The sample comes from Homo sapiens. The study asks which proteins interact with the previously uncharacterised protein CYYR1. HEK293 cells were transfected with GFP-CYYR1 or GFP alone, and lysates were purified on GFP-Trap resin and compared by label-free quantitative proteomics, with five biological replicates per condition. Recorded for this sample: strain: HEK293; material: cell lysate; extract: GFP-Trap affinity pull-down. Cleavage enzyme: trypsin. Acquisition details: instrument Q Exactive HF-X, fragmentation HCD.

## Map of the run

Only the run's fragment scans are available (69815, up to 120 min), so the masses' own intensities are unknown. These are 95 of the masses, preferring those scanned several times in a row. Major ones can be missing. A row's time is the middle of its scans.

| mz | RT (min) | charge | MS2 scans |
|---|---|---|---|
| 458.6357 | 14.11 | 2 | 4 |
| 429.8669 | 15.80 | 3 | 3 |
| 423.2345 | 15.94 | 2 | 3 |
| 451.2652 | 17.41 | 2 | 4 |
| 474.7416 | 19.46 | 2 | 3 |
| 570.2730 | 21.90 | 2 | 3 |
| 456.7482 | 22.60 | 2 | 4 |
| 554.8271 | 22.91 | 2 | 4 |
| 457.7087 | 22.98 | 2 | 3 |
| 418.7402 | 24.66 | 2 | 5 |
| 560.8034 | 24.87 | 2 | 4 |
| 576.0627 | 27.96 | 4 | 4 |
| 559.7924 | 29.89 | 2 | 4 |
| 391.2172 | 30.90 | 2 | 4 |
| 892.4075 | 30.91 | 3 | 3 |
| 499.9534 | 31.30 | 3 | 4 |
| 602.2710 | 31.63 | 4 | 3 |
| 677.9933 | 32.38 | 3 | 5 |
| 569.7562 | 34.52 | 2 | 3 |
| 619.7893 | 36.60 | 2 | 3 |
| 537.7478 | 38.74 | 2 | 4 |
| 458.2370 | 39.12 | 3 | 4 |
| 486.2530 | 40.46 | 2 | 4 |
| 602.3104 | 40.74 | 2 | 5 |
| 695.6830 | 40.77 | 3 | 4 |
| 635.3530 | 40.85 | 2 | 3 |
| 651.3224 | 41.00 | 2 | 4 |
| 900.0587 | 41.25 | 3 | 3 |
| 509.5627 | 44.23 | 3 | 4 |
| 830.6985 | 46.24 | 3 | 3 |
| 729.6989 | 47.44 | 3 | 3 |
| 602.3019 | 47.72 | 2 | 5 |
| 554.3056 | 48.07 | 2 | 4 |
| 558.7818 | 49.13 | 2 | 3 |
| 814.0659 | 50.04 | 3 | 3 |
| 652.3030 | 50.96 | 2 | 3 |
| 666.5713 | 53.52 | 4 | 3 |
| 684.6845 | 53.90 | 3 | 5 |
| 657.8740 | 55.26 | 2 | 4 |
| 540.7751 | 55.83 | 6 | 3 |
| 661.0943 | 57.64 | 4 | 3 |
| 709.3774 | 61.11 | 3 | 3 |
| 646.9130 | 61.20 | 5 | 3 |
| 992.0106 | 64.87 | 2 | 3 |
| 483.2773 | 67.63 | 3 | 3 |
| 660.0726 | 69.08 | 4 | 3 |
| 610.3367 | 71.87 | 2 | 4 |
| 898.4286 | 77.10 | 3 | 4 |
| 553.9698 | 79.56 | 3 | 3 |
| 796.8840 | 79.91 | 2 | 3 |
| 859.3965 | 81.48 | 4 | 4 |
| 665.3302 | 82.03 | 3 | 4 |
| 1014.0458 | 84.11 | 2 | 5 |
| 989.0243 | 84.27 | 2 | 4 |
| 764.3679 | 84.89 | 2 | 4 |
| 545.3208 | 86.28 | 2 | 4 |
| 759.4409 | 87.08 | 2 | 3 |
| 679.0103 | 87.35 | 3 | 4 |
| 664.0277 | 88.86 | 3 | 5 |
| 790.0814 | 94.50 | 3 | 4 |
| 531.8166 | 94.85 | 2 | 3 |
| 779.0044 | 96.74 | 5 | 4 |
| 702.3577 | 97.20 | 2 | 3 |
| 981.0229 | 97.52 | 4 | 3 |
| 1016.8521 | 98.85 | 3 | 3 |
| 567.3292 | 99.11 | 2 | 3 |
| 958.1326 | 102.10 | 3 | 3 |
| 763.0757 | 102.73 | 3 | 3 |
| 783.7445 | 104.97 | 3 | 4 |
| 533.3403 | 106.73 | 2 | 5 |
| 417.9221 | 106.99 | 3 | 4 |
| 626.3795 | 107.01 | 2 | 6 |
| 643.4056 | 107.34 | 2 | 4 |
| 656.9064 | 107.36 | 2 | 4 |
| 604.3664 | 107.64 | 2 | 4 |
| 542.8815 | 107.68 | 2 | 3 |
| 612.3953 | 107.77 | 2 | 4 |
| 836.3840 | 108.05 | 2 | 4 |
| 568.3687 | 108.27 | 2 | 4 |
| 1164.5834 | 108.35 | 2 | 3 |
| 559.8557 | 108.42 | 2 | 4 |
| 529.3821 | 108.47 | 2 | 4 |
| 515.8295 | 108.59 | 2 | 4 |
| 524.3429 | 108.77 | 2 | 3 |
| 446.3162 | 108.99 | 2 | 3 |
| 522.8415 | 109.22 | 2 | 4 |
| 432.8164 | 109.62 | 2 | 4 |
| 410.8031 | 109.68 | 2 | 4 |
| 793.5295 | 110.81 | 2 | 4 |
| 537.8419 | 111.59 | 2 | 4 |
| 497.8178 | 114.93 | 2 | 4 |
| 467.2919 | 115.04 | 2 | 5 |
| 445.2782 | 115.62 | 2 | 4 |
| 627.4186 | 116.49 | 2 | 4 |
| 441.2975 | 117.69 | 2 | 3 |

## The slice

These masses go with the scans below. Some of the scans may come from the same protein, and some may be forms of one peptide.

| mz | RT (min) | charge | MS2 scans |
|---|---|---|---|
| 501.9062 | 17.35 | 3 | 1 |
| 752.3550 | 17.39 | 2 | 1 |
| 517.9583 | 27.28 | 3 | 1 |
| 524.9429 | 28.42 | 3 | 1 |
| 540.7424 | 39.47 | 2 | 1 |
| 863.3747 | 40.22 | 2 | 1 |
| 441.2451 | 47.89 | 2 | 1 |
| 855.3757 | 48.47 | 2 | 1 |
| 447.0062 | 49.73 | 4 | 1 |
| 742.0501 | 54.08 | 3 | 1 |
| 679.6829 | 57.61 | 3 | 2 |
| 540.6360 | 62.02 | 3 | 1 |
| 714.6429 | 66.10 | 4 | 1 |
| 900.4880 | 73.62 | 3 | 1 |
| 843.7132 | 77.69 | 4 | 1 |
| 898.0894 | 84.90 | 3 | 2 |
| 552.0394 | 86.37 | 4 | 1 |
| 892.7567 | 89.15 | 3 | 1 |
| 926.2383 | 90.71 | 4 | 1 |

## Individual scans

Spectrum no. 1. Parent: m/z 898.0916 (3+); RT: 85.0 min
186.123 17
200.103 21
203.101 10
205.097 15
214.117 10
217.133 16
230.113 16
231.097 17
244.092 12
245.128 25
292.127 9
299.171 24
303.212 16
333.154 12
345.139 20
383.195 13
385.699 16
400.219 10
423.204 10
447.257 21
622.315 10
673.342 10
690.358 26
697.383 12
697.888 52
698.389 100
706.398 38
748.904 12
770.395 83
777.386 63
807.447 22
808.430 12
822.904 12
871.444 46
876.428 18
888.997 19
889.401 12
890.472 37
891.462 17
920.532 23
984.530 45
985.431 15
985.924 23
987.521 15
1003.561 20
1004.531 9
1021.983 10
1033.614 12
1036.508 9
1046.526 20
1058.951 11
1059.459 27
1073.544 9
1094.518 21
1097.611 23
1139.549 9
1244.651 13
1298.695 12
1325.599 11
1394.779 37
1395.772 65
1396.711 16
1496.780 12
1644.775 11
Peak identities: 423.204 -> y3 +M[+15.9949]TR, 673.342 -> y5 +HI, 770.395 -> y6 +P, 385.699 -> y6^2+, 871.444 -> y7 +T, 984.530 -> y8 +L, 1097.611 -> y9 +I, 1021.983 -> y17^2+, 205.097 -> b2 +FG, 292.127 -> b3 +S, 203.101 -> y3-18^2+, 706.398 -> y6-64, 807.447 -> y7-64, 920.532 -> y8-64, 1033.614 -> y9-64
Proposed peptide: FGSTQEYEACFGQFILTPHIM[+15.9949]TR (prob. 90%)
Source protein: Multifunctional protein CAD (CAD, P27708)

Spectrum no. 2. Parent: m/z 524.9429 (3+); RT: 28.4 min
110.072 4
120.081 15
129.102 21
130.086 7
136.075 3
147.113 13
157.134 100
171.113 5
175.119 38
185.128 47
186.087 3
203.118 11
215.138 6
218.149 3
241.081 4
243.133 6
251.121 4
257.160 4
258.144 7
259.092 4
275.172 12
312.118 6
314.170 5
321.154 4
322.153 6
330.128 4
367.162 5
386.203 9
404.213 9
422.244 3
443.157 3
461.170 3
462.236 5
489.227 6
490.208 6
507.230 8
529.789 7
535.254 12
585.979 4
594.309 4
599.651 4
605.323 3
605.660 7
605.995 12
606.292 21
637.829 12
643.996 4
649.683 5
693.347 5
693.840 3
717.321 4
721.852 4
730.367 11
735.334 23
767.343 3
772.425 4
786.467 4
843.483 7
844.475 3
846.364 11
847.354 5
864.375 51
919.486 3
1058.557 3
Peak identities: 147.113 -> y1 +K, 218.149 -> y2 +A, 786.467 -> y7, 843.483 -> y8 +G, 422.244 -> y8^2+, 1058.557 -> y10 +SQ, 529.789 -> y10^2+, 594.309 -> y11^2+ +E, 637.829 -> y12^2+ +S, 730.367 -> y14^2+ +GQ, 171.113 -> b2 +LG, 386.203 -> b4 +QS, 129.102 -> y1-18, 130.086 -> y1-17, 693.347 -> y13-17^2+, 721.852 -> y14-17^2+, 120.081 -> imm. F
Proposed peptide: LGQSESQGPPRAFAK (prob. 99%)
Source protein: 26S proteasome non-ATPase regulatory subunit 9 (PSMD9, O00233)

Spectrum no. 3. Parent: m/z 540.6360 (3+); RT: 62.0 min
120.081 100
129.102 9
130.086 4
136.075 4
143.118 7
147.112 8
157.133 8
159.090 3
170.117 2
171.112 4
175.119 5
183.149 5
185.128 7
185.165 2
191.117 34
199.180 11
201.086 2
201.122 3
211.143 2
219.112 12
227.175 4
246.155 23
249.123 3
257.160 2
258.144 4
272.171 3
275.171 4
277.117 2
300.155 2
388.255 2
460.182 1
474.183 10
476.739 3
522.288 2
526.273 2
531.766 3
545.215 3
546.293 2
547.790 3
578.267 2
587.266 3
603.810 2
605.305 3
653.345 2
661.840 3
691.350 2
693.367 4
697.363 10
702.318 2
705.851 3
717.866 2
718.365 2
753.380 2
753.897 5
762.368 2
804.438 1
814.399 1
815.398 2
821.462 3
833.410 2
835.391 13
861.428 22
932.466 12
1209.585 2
Peak identities: 175.119 -> y1 +R, 693.367 -> y5, 821.462 -> y6 +K, 547.790 -> y9^2+ +CGL, 605.305 -> y10^2+ +D, 661.840 -> y11^2+ +L, 697.363 -> y12^2+ +A, 753.897 -> y13^2+ +L, 227.175 -> b2 +IL, 804.438 -> y6-17, 199.180 -> a2, 136.075 -> imm. Y
Proposed peptide: ILALDCGLKYNQIR (prob. 90%)
Source protein: Multifunctional protein CAD (CAD, P27708)

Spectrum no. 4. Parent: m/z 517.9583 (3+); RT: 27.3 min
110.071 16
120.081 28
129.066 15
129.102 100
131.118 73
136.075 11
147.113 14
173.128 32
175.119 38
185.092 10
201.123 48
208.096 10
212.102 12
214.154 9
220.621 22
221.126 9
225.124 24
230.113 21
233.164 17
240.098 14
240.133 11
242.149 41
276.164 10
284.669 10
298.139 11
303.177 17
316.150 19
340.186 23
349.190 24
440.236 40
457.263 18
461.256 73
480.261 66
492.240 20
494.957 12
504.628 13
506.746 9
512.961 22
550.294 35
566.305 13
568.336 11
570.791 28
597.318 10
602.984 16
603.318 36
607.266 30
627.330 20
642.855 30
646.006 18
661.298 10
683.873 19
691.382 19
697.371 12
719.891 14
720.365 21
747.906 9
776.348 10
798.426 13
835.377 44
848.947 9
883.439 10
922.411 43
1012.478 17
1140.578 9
Peak identities: 175.119 -> y1 +R, 457.263 -> y8^2+, 550.294 -> y10^2+ +GE, 642.855 -> y12^2+ +GK, 691.382 -> y13^2+ +P, 461.256 -> y13^3+, 719.891 -> y14^2+ +G, 480.261 -> y14^3+
Proposed peptide: LGPGKGEVRPELGSR (prob. 90%)
Source protein: Multifunctional protein CAD (CAD, P27708)
Further peaks fit a co-eluting peptide: LQQTTQLIKEADEKHQR (4+, m/z 517.28): 242.149 -> b2, 303.177 -> y2, 440.236 -> y3, 568.336 -> y4, 697.371 -> y5, 883.439 -> y7, 1012.478 -> y8, 1140.578 -> y9

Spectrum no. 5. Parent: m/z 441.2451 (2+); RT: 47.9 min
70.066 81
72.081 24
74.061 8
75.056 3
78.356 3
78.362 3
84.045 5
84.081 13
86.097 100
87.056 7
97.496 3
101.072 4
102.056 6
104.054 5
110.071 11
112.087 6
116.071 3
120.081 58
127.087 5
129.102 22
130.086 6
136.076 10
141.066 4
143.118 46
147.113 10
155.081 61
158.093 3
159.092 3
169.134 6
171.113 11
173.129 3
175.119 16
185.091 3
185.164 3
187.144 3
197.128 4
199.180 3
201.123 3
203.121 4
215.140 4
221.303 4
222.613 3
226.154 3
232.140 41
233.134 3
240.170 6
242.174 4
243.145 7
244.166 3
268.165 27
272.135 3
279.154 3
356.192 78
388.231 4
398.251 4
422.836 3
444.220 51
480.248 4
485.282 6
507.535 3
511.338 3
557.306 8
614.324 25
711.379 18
Peak identities: 175.119 -> y1 +R, 232.140 -> y2 +G, 444.220 -> y4 +PD, 222.613 -> y4^2+, 557.306 -> y5 +L, 279.154 -> y5^2+, 614.324 -> y6 +G, 711.379 -> y7 +P, 356.192 -> y7^2+, 171.113 -> b2 +GI, 268.165 -> b3 +P, 158.093 -> y1-17, 143.118 -> a2, 240.170 -> a3, 127.087 -> int. PG-28, 155.081 -> int. PG, 480.248 -> int. PGLPD, 70.066 -> imm. P, 86.097 -> imm. L/I, 112.087 -> imm. R-17
Proposed peptide: GIPGLPDGR (prob. 99%)
Source protein: Multifunctional protein CAD (CAD, P27708)

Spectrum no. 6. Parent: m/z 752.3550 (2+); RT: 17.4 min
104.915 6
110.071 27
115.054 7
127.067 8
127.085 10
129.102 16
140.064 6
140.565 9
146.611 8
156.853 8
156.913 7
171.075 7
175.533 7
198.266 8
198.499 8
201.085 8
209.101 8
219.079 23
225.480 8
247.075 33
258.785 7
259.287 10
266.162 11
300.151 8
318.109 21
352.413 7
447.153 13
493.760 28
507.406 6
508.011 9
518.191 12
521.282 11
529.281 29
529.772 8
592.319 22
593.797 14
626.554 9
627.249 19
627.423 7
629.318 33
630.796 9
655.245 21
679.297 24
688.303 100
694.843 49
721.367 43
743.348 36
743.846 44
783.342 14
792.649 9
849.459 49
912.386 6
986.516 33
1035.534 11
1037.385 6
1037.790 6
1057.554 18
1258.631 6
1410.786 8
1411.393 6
Peak identities: 521.282 -> y4, 592.319 -> y5 +A, 721.367 -> y6 +E, 849.459 -> y7 +K, 986.516 -> y8 +H, 493.760 -> y8^2+, 1057.554 -> y9 +A, 529.281 -> y9^2+, 593.797 -> y10^2+ +E, 629.318 -> y11^2+ +A, 694.843 -> y12^2+ +M, 247.075 -> b2 +DM, 318.109 -> b3 +A, 447.153 -> b4 +E, 518.191 -> b5 +A, 655.245 -> b6 +H, 783.342 -> b7 +K, 912.386 -> b8 +E, 679.297 -> b12^2+, 129.102 -> y1-18, 219.079 -> a2, 627.249 -> a6, 743.348 -> parent-18^2+, 743.846 -> parent-17^2+, 201.085 -> int. AE, 209.101 -> int. AH, 266.162 -> int. HK, 110.071 -> imm. H
Proposed peptide: DMAEAHKEAMSRK (prob. 99%)
Source protein: 26S proteasome non-ATPase regulatory subunit 9 (PSMD9, O00233)

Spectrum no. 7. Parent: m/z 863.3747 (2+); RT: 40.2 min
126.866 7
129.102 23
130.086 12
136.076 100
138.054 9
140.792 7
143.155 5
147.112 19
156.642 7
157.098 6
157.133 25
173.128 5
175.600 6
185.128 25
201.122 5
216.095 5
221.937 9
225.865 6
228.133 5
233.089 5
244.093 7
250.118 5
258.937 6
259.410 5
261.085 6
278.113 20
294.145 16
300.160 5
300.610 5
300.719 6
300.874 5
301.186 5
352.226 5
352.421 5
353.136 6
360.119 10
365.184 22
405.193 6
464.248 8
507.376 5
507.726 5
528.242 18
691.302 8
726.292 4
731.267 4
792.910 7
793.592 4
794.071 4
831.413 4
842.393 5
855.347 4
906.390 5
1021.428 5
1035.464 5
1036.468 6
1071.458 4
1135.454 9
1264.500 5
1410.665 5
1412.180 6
Peak identities: 147.112 -> y1 +K, 294.145 -> y2 +M[+15.9949], 365.184 -> y3 +A, 528.242 -> y4 +Y, 691.302 -> y5 +Y, 906.390 -> y7 +NT, 1021.428 -> y8 +D, 1135.454 -> y9 +N, 1264.500 -> y10 +E, 185.128 -> b2 +LA, 129.102 -> y1-18, 130.086 -> y1-17, 301.186 -> y3-64, 464.248 -> y4-64, 842.393 -> y7-64, 1071.458 -> y9-64, 157.133 -> a2, 216.095 -> int. NT, 250.118 -> int. YN-28, 278.113 -> int. YN, 136.076 -> imm. Y
Proposed peptide: LAYNENDNTYYAM[+15.9949]K (prob. 99%)
Source protein: Calcium/calmodulin-dependent protein kinase kinase 2 (CAMKK2, Q96RR4)

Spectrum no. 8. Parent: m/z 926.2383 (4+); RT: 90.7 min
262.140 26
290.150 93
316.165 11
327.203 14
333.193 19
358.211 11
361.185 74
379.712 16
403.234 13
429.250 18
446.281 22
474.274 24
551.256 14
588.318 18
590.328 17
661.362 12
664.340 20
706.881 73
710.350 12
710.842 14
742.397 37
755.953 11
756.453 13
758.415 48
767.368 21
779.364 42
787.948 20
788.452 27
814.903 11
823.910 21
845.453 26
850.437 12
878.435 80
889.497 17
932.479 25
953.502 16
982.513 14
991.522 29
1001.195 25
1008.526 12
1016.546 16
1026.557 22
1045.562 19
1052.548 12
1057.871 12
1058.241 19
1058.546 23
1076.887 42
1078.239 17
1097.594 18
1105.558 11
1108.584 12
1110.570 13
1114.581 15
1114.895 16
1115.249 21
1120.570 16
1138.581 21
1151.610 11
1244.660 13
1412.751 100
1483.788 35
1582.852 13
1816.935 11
Peak identities: 262.140 -> y2 +DK, 788.452 -> y7, 889.497 -> y8 +T, 1026.557 -> y9 +H, 1097.594 -> y10 +A, 1244.660 -> y11 +F, 1412.751 -> y13 +PA, 706.881 -> y13^2+, 1483.788 -> y14 +A, 742.397 -> y14^2+, 1582.852 -> y15 +V, 290.150 -> b3 +AAF, 361.185 -> b4 +A, 474.274 -> b5 +L, 588.318 -> b7 +GG, 758.415 -> b9 +LG, 845.453 -> b10 +S, 1120.570 -> b13 +GFA, 1076.887 -> b33^3+, 1114.581 -> b34^3+ +L, 333.193 -> a4, 316.165 -> int. PAF, 403.234 -> int. AFAL
Proposed peptide: AAFALGGLGSGFASNREELSALVAPAFAHTSQVLVDK (prob. 99%)
Source protein: Multifunctional protein CAD (CAD, P27708)

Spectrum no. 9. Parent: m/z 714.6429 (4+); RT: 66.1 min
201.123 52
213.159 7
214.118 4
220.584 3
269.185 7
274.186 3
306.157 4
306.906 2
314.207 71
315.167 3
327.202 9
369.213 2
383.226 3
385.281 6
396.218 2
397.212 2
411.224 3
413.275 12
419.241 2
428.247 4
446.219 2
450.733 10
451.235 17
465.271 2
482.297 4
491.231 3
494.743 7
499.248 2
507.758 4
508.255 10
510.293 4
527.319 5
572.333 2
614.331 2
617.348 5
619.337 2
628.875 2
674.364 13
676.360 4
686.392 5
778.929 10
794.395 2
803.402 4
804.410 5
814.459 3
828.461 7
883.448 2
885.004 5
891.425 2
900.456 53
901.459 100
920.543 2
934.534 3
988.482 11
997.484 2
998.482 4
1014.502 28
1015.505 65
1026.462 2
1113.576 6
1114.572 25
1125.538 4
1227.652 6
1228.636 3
Peak identities: 274.186 -> y2 +VR, 891.425 -> y8, 446.219 -> y8^2+, 988.482 -> y9 +P, 494.743 -> y9^2+, 572.333 -> b10^2+, 628.875 -> b11^2+ +I, 686.392 -> b12^2+ +D, 778.929 -> b14^2+ +GQ, 828.461 -> b15^2+ +V, 885.004 -> b16^2+ +L, 934.534 -> b17^2+ +V
Proposed peptide: RVVLRGEVAYIDGQVLVPPGYGQDVR (prob. 90%)
Source protein: Multifunctional protein CAD (CAD, P27708)

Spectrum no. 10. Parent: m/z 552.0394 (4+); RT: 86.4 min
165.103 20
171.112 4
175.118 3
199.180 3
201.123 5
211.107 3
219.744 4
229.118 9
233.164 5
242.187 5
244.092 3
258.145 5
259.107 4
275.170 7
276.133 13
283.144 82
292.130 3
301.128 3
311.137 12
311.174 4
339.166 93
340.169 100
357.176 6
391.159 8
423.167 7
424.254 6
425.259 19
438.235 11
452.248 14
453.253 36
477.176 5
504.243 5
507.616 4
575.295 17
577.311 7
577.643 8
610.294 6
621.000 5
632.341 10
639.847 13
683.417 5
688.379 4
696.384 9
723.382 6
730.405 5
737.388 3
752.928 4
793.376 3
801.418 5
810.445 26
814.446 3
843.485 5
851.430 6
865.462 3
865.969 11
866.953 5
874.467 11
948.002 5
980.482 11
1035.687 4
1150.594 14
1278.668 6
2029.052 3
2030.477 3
Peak identities: 275.170 -> y2 +QK, 438.235 -> y3 +Y, 575.295 -> y4 +H, 688.379 -> y5 +L, 851.430 -> y6 +Y, 980.482 -> y7 +E, 1150.594 -> y9 +GI, 1278.668 -> y10 +K, 639.847 -> y10^2+, 696.384 -> y11^2+ +I, 752.928 -> y12^2+ +L, 810.445 -> y13^2+ +D, 874.467 -> y14^2+ +Q, 948.002 -> y15^2+ +F, 632.341 -> y15^3+, 311.137 -> b2 +FY, 258.145 -> y2-17, 211.107 -> y3-17^2+, 865.462 -> y14-18^2+, 865.969 -> y14-17^2+, 283.144 -> a2, 357.176 -> int. QDL, 391.159 -> int. FQD, 504.243 -> int. FQDL
Proposed peptide: FYFQDLIKGIEYLHYQK (prob. 99%)
Source protein: Calcium/calmodulin-dependent protein kinase kinase 2 (CAMKK2, Q96RR4)

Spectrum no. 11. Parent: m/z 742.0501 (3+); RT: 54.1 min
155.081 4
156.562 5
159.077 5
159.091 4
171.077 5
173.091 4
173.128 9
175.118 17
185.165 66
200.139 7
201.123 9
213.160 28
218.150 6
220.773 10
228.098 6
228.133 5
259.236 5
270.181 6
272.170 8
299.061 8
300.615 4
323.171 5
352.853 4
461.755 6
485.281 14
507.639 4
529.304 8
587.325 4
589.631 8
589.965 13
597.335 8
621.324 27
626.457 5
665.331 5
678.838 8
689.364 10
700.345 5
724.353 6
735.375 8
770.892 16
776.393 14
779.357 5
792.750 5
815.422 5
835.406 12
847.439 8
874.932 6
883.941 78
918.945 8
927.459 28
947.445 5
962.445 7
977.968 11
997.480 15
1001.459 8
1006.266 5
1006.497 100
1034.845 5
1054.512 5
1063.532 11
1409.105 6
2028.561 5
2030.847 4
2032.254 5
Peak identities: 175.118 -> y1 +R, 621.324 -> y10^2+, 678.838 -> y11^2+ +D, 735.375 -> y12^2+ +I, 835.406 -> y14^2+ +EA, 883.941 -> y15^2+ +P, 927.459 -> y16^2+ +S, 977.968 -> y17^2+ +T, 1006.497 -> y18^2+ +G, 213.160 -> b2 +VL, 270.181 -> b3 +G, 770.892 -> b15^2+, 874.932 -> y15-18^2+, 918.945 -> y16-17^2+, 997.480 -> y18-18^2+, 1054.512 -> y19-17^2+, 185.165 -> a2, 159.077 -> int. GT
Proposed peptide: VLGTSPEAIDSAENRFKFSR (prob. 99%)
Source protein: Multifunctional protein CAD (CAD, P27708)

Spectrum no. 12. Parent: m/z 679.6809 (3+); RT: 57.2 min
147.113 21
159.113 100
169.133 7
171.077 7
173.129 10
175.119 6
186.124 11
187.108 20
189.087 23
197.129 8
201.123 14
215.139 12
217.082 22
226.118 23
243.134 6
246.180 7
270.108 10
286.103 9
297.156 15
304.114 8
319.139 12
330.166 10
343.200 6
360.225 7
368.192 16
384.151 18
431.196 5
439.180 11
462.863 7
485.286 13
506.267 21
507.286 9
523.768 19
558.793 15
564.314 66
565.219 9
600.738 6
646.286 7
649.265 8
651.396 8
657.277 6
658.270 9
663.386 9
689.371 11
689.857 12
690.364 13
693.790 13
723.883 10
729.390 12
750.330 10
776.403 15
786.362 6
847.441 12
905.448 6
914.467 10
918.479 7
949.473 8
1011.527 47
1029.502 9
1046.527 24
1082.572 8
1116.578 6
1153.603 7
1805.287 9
Peak identities: 147.113 -> y1 +K, 914.467 -> y7, 1011.527 -> y8 +P, 506.267 -> y8^2+, 1082.572 -> y9 +A, 1153.603 -> y10 +A, 689.857 -> y12^2+ +PQ, 217.082 -> b2 +SE, 304.114 -> b3 +S, 286.103 -> b3-18, 189.087 -> a2, 297.156 -> int. PQA, 330.166 -> int. ESL, 368.192 -> int. PQAA, 690.364 -> y12^2+ iso1
Proposed peptide: SESLELPQAAPPQIYHEK (prob. 99%)
Source protein: Josephin-1 (JOSD1, Q15040)

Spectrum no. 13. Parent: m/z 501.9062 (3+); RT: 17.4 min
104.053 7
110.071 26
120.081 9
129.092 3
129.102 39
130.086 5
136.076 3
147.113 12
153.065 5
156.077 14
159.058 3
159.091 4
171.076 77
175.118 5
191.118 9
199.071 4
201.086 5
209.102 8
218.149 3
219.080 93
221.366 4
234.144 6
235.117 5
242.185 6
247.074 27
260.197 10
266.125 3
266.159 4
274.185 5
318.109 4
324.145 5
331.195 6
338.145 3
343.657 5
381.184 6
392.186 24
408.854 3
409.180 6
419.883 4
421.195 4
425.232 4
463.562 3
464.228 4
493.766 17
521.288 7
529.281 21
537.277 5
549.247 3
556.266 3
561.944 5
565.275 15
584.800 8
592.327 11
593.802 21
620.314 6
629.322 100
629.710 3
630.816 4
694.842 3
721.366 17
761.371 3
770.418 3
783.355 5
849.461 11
The same neutral mass as scan 6, at another charge and at about the same time. Recurring here: that scan's y5, y6, y7, y8^2+, y9^2+, y10^2+, y11^2+ and y12^2+.
Peak identities: 147.113 -> y1 +K, 521.288 -> y4 +MSR, 592.327 -> y5 +A, 721.366 -> y6 +E, 849.461 -> y7 +K, 425.232 -> y7^2+, 493.766 -> y8^2+ +H, 529.281 -> y9^2+ +A, 593.802 -> y10^2+ +E, 629.322 -> y11^2+ +A, 419.883 -> y11^3+, 694.842 -> y12^2+ +M, 463.562 -> y12^3+, 247.074 -> b2 +DM, 318.109 -> b3 +A, 783.355 -> b7, 129.102 -> y1-18, 130.086 -> y1-17, 584.800 -> y10-18^2+, 620.314 -> y11-18^2+, 219.080 -> a2, 201.086 -> int. AE, 209.102 -> int. AH, 266.159 -> int. HK, 338.145 -> int. EAH, 409.180 -> int. AEAH, 104.053 -> imm. M, 110.071 -> imm. H
Proposed peptide: DMAEAHKEAMSRK (prob. 99%)
Source protein: 26S proteasome non-ATPase regulatory subunit 9 (PSMD9, O00233)

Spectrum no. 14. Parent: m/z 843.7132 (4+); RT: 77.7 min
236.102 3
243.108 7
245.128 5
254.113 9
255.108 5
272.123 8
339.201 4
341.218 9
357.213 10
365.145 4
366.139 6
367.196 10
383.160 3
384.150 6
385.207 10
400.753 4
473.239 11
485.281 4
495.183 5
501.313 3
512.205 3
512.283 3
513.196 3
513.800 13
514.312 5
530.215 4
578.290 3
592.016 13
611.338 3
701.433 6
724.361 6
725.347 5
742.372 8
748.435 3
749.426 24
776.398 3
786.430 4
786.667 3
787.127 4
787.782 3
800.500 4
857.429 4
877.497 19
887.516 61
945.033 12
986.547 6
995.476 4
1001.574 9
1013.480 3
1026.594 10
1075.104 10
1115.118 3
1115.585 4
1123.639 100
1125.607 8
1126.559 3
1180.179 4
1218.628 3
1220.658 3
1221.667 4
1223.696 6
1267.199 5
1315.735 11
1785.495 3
Peak identities: 501.313 -> y4, 701.433 -> y6 +SI, 800.500 -> y7 +V, 400.753 -> y7^2+, 1026.594 -> y9 +PE, 513.800 -> y9^2+, 887.516 -> y16^2+, 592.016 -> y16^3+, 945.033 -> y17^2+ +D, 1001.574 -> y18^2+ +L, 1075.104 -> y19^2+ +F, 1123.639 -> y20^2+ +P, 749.426 -> y20^3+, 1180.179 -> y21^2+ +L, 787.127 -> y21^3+, 1223.696 -> y22^2+ +S, 1267.199 -> y23^2+ +S, 1315.735 -> y24^2+ +P, 877.497 -> y24^3+, 341.218 -> b3 +LVQ, 512.283 -> b5 +NG, 742.372 -> b7 +TE, 1013.480 -> b10 +PSS, 1126.559 -> b11 +L, 1115.118 -> y20-17^2+, 724.361 -> b7-18, 725.347 -> b7-17, 995.476 -> b10-18, 1115.585 -> b21-17^2+, 243.108 -> int. QN, 245.128 -> int. PF, 254.113 -> int. PSS-18, 272.123 -> int. PSS, 385.207 -> int. PSSL, 473.239 -> int. PFLD
Proposed peptide: LVQNGTEPSSLPFLDPNARPLVPEVSIKTPR (prob. 99%)
Source protein: Multifunctional protein CAD (CAD, P27708)

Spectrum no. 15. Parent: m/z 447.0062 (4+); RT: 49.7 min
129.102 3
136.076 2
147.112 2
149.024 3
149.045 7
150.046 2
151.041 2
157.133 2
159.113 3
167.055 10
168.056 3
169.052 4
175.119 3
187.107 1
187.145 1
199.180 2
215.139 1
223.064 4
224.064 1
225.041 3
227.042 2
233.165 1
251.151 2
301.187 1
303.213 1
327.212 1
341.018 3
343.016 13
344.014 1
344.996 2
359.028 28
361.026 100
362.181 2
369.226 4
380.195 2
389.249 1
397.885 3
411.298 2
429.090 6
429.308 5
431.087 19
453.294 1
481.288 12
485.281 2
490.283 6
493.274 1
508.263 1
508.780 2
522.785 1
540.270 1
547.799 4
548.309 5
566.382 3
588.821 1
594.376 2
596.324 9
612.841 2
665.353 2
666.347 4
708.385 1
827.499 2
Peak identities: 175.119 -> y1 +R, 369.226 -> y3 +PP, 490.283 -> y8^2+, 547.799 -> y9^2+ +D, 596.324 -> y10^2+ +P, 397.885 -> y10^3+, 327.212 -> b3 +RGI, 481.288 -> b5 +PG, 594.376 -> b6 +L, 453.294 -> a5, 566.382 -> a6
Proposed peptide: RGIPGLPDGRFHLPPR (prob. 90%)
Source protein: Multifunctional protein CAD (CAD, P27708)
Further peaks fit a co-eluting peptide: HLEINPDHPIVETLR (4+, m/z 446.49): 251.151 -> b2, 380.195 -> b3, 389.249 -> y3, 493.274 -> b4, 827.499 -> y7

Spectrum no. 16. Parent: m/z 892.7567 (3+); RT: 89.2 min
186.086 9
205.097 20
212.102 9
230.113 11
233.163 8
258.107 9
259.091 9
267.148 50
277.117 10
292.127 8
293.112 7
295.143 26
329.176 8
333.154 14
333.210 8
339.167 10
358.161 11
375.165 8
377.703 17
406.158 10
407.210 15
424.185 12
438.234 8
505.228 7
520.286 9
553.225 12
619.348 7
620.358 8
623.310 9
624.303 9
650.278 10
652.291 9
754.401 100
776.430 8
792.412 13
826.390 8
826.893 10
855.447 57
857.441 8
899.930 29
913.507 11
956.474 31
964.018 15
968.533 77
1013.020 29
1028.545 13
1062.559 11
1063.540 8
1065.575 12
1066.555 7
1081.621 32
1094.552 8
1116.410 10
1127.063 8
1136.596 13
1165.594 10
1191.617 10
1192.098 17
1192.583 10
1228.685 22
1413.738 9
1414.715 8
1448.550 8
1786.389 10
Compared with scan 1, this peptide measures about 16.00 Da lighter. Shared peaks include scan 1's b2 and b3. Shifted by that mass, divided by the ion's charge: scan 1's y3 to 407.210, y6 to 754.401, y6^2+ to 377.703, y7 to 855.447, y8 to 968.533.
Peak identities: 407.210 -> y3 +MTR, 520.286 -> y4 +I, 329.176 -> y5^2+ +H, 754.401 -> y6 +P, 377.703 -> y6^2+, 855.447 -> y7 +T, 968.533 -> y8 +L, 1081.621 -> y9 +I, 1228.685 -> y10 +F, 205.097 -> b2 +FG, 292.127 -> b3 +S, 650.278 -> b6 +TQE, 1116.410 -> b10, 375.165 -> b4-18, 333.154 -> int. FGQ
Proposed peptide: FGSTQEYEACFGQFILTPHIMTR (prob. 99%)
Source protein: Multifunctional protein CAD (CAD, P27708)
Further peaks fit a co-eluting peptide: FFEEVLLFEDELHDHGVSSLSVK (3+, m/z 892.78): 295.143 -> b2, 333.210 -> y3, 424.185 -> b3, 553.225 -> b4, 620.358 -> y6, 913.507 -> y9, 1165.594 -> y11

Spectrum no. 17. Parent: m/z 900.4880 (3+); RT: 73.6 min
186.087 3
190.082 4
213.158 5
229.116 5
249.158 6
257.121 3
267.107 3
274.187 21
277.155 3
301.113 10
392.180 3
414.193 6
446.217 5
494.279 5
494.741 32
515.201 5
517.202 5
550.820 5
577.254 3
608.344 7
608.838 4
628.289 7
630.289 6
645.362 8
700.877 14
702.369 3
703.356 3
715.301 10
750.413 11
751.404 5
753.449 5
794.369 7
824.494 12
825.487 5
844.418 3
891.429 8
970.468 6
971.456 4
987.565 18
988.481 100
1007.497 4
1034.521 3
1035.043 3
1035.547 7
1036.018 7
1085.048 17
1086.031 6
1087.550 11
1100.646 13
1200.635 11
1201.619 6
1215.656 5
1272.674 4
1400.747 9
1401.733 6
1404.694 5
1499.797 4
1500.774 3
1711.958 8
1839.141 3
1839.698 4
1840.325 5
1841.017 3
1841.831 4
Against scan 9, this peptide measures about 156.10 Da lighter. The peaks in common include that scan's y2, y8, y8^2+, y9 and y9^2+. Shifted by that mass, divided by the ion's charge: scan 9's b10^2+ to 494.279 (b9^2+ here), b11^2+ to 550.820 (b10^2+ here), b12^2+ to 608.344 (b11^2+ here), b14^2+ to 700.877 (b13^2+ here), b15^2+ to 750.413 (b14^2+ here).
Peak identities: 274.187 -> y2 +VR, 794.369 -> y7, 891.429 -> y8 +P, 446.217 -> y8^2+, 988.481 -> y9 +P, 494.741 -> y9^2+, 1087.550 -> y10 +V, 1200.635 -> y11 +L, 753.449 -> b7, 824.494 -> b8 +A, 987.565 -> b9 +Y, 494.279 -> b9^2+, 1100.646 -> b10 +I, 550.820 -> b10^2+, 1215.656 -> b11 +D, 608.344 -> b11^2+, 1272.674 -> b12 +G, 1400.747 -> b13 +Q, 700.877 -> b13^2+, 1499.797 -> b14 +V, 750.413 -> b14^2+, 1711.958 -> b16 +LV, 970.468 -> y9-18, 971.456 -> y9-17, 186.087 -> int. GQ, 213.158 -> int. VL, 229.116 -> int. EV, 249.158 -> int. YI-28, 277.155 -> int. YI, 301.113 -> int. DGQ, 392.180 -> int. YID, 414.193 -> int. IDGQ
Proposed peptide: VVLRGEVAYIDGQVLVPPGYGQDVR (prob. 99%)
Source protein: Multifunctional protein CAD (CAD, P27708)

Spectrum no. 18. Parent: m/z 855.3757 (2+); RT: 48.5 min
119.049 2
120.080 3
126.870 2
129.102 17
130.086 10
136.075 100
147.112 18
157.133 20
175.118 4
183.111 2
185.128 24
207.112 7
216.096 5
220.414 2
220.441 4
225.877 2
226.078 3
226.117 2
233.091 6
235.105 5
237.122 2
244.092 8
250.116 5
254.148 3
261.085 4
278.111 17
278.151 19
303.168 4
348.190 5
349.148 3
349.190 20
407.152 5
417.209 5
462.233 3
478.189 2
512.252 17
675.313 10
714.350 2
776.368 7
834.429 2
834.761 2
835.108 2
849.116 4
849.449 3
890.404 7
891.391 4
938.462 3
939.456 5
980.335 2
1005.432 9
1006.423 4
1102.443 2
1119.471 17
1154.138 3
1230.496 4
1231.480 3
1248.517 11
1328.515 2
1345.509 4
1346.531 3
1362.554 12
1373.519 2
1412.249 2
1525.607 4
Relative to scan 7, the neutral mass is about 16.00 Da lighter. The peaks in common include that scan's b2 and y1. Shifted by that mass: that scan's y2 to 278.151, y3 to 349.190, y4 to 512.252, y5 to 675.313, y7 to 890.404.
Peak identities: 147.112 -> y1 +K, 278.151 -> y2 +M, 349.190 -> y3 +A, 512.252 -> y4 +Y, 675.313 -> y5 +Y, 776.368 -> y6 +T, 890.404 -> y7 +N, 1005.432 -> y8 +D, 1119.471 -> y9 +N, 1248.517 -> y10 +E, 1362.554 -> y11 +N, 1525.607 -> y12 +Y, 185.128 -> b2 +LA, 348.190 -> b3 +Y, 462.233 -> b4 +N, 129.102 -> y1-18, 130.086 -> y1-17, 1102.443 -> y9-17, 1230.496 -> y10-18, 1231.480 -> y10-17, 157.133 -> a2, 207.112 -> int. AY-28, 216.096 -> int. NT, 235.105 -> int. AY, 244.092 -> int. NE, 250.116 -> int. YN-28, 278.111 -> int. YN, 349.148 -> int. AYN, 407.152 -> int. YNE, 478.189 -> int. AYNE, 136.075 -> imm. Y
Proposed peptide: LAYNENDNTYYAMK (prob. 99%)
Source protein: Calcium/calmodulin-dependent protein kinase kinase 2 (CAMKK2, Q96RR4)

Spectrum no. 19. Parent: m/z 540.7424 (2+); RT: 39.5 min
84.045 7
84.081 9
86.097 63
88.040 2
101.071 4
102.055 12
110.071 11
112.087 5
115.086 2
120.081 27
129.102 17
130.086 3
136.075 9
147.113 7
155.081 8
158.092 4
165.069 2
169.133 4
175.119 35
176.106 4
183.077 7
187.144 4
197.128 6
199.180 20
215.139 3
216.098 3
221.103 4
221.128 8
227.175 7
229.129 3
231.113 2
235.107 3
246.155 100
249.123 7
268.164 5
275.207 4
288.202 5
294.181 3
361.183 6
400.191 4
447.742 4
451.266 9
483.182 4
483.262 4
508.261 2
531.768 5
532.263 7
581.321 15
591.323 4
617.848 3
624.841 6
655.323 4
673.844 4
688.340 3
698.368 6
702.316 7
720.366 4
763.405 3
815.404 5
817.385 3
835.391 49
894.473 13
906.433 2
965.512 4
Peak identities: 175.119 -> y1 +R, 288.202 -> y2 +I, 451.266 -> y3 +Y, 655.323 -> y5 +GM[+15.9949], 183.077 -> b2 +[-17.0265]-QA, 483.182 -> b5 +ENG, 158.092 -> y1-17, 591.323 -> y5-64, 84.045 -> a1, 155.081 -> a2, 86.097 -> imm. L/I, 101.071 -> imm. Q, 102.055 -> imm. E, 112.087 -> imm. R-17, 136.075 -> imm. Y
Proposed peptide: [-17.0265]-QAENGM[+15.9949]YIR (prob. 99%)
Source protein: Multifunctional protein CAD (CAD, P27708)

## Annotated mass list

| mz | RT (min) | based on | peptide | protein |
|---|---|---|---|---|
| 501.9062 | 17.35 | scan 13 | DMAEAHKEAMSRK | PSMD9 |
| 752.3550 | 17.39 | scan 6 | DMAEAHKEAMSRK | PSMD9 |
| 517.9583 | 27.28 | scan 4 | LGPGKGEVRPELGSR | CAD |
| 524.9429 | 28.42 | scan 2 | LGQSESQGPPRAFAK | PSMD9 |
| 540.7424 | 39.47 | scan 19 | [-17.0265]-QAENGM[+15.9949]YIR | CAD |
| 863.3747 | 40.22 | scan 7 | LAYNENDNTYYAM[+15.9949]K | CAMKK2 |
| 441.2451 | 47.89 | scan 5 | GIPGLPDGR | CAD |
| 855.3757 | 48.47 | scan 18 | LAYNENDNTYYAMK | CAMKK2 |
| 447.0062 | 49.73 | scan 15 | RGIPGLPDGRFHLPPR | CAD |
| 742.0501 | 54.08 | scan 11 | VLGTSPEAIDSAENRFKFSR | CAD |
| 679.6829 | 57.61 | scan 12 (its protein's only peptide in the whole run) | SESLELPQAAPPQIYHEK | JOSD1 (rests on one peptide) |
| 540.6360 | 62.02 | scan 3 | ILALDCGLKYNQIR | CAD |
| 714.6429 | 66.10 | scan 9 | RVVLRGEVAYIDGQVLVPPGYGQDVR | CAD |
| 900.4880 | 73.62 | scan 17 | VVLRGEVAYIDGQVLVPPGYGQDVR | CAD |
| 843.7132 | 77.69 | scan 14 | LVQNGTEPSSLPFLDPNARPLVPEVSIKTPR | CAD |
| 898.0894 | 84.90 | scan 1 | FGSTQEYEACFGQFILTPHIM[+15.9949]TR | CAD |
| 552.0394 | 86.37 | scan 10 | FYFQDLIKGIEYLHYQK | CAMKK2 |
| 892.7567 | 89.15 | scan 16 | FGSTQEYEACFGQFILTPHIMTR | CAD |
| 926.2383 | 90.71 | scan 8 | AAFALGGLGSGFASNREELSALVAPAFAHTSQVLVDK | CAD |

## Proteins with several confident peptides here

- Scans 1, 3, 4, 5, 8, 9, 11, 14, 15, 16, 17 and 19: 11 peptides of Multifunctional protein CAD (CAD, P27708). These scans cover residues 138-168, 178-191, 556-592, 1034-1053, 1653-1667, 1785-1810, 1839-1854, 2152-2174 and 2206-2214 of its 2225 residues.
- Scans 2, 6 and 13: 2 peptides of 26S proteasome non-ATPase regulatory subunit 9 (PSMD9, O00233). These scans cover residues 111-138 of its 223 residues.
- Scans 7, 10 and 18: 2 peptides of Calcium/calmodulin-dependent protein kinase kinase 2 (CAMKK2, Q96RR4). These scans cover residues 181-194 and 291-307 of its 588 residues.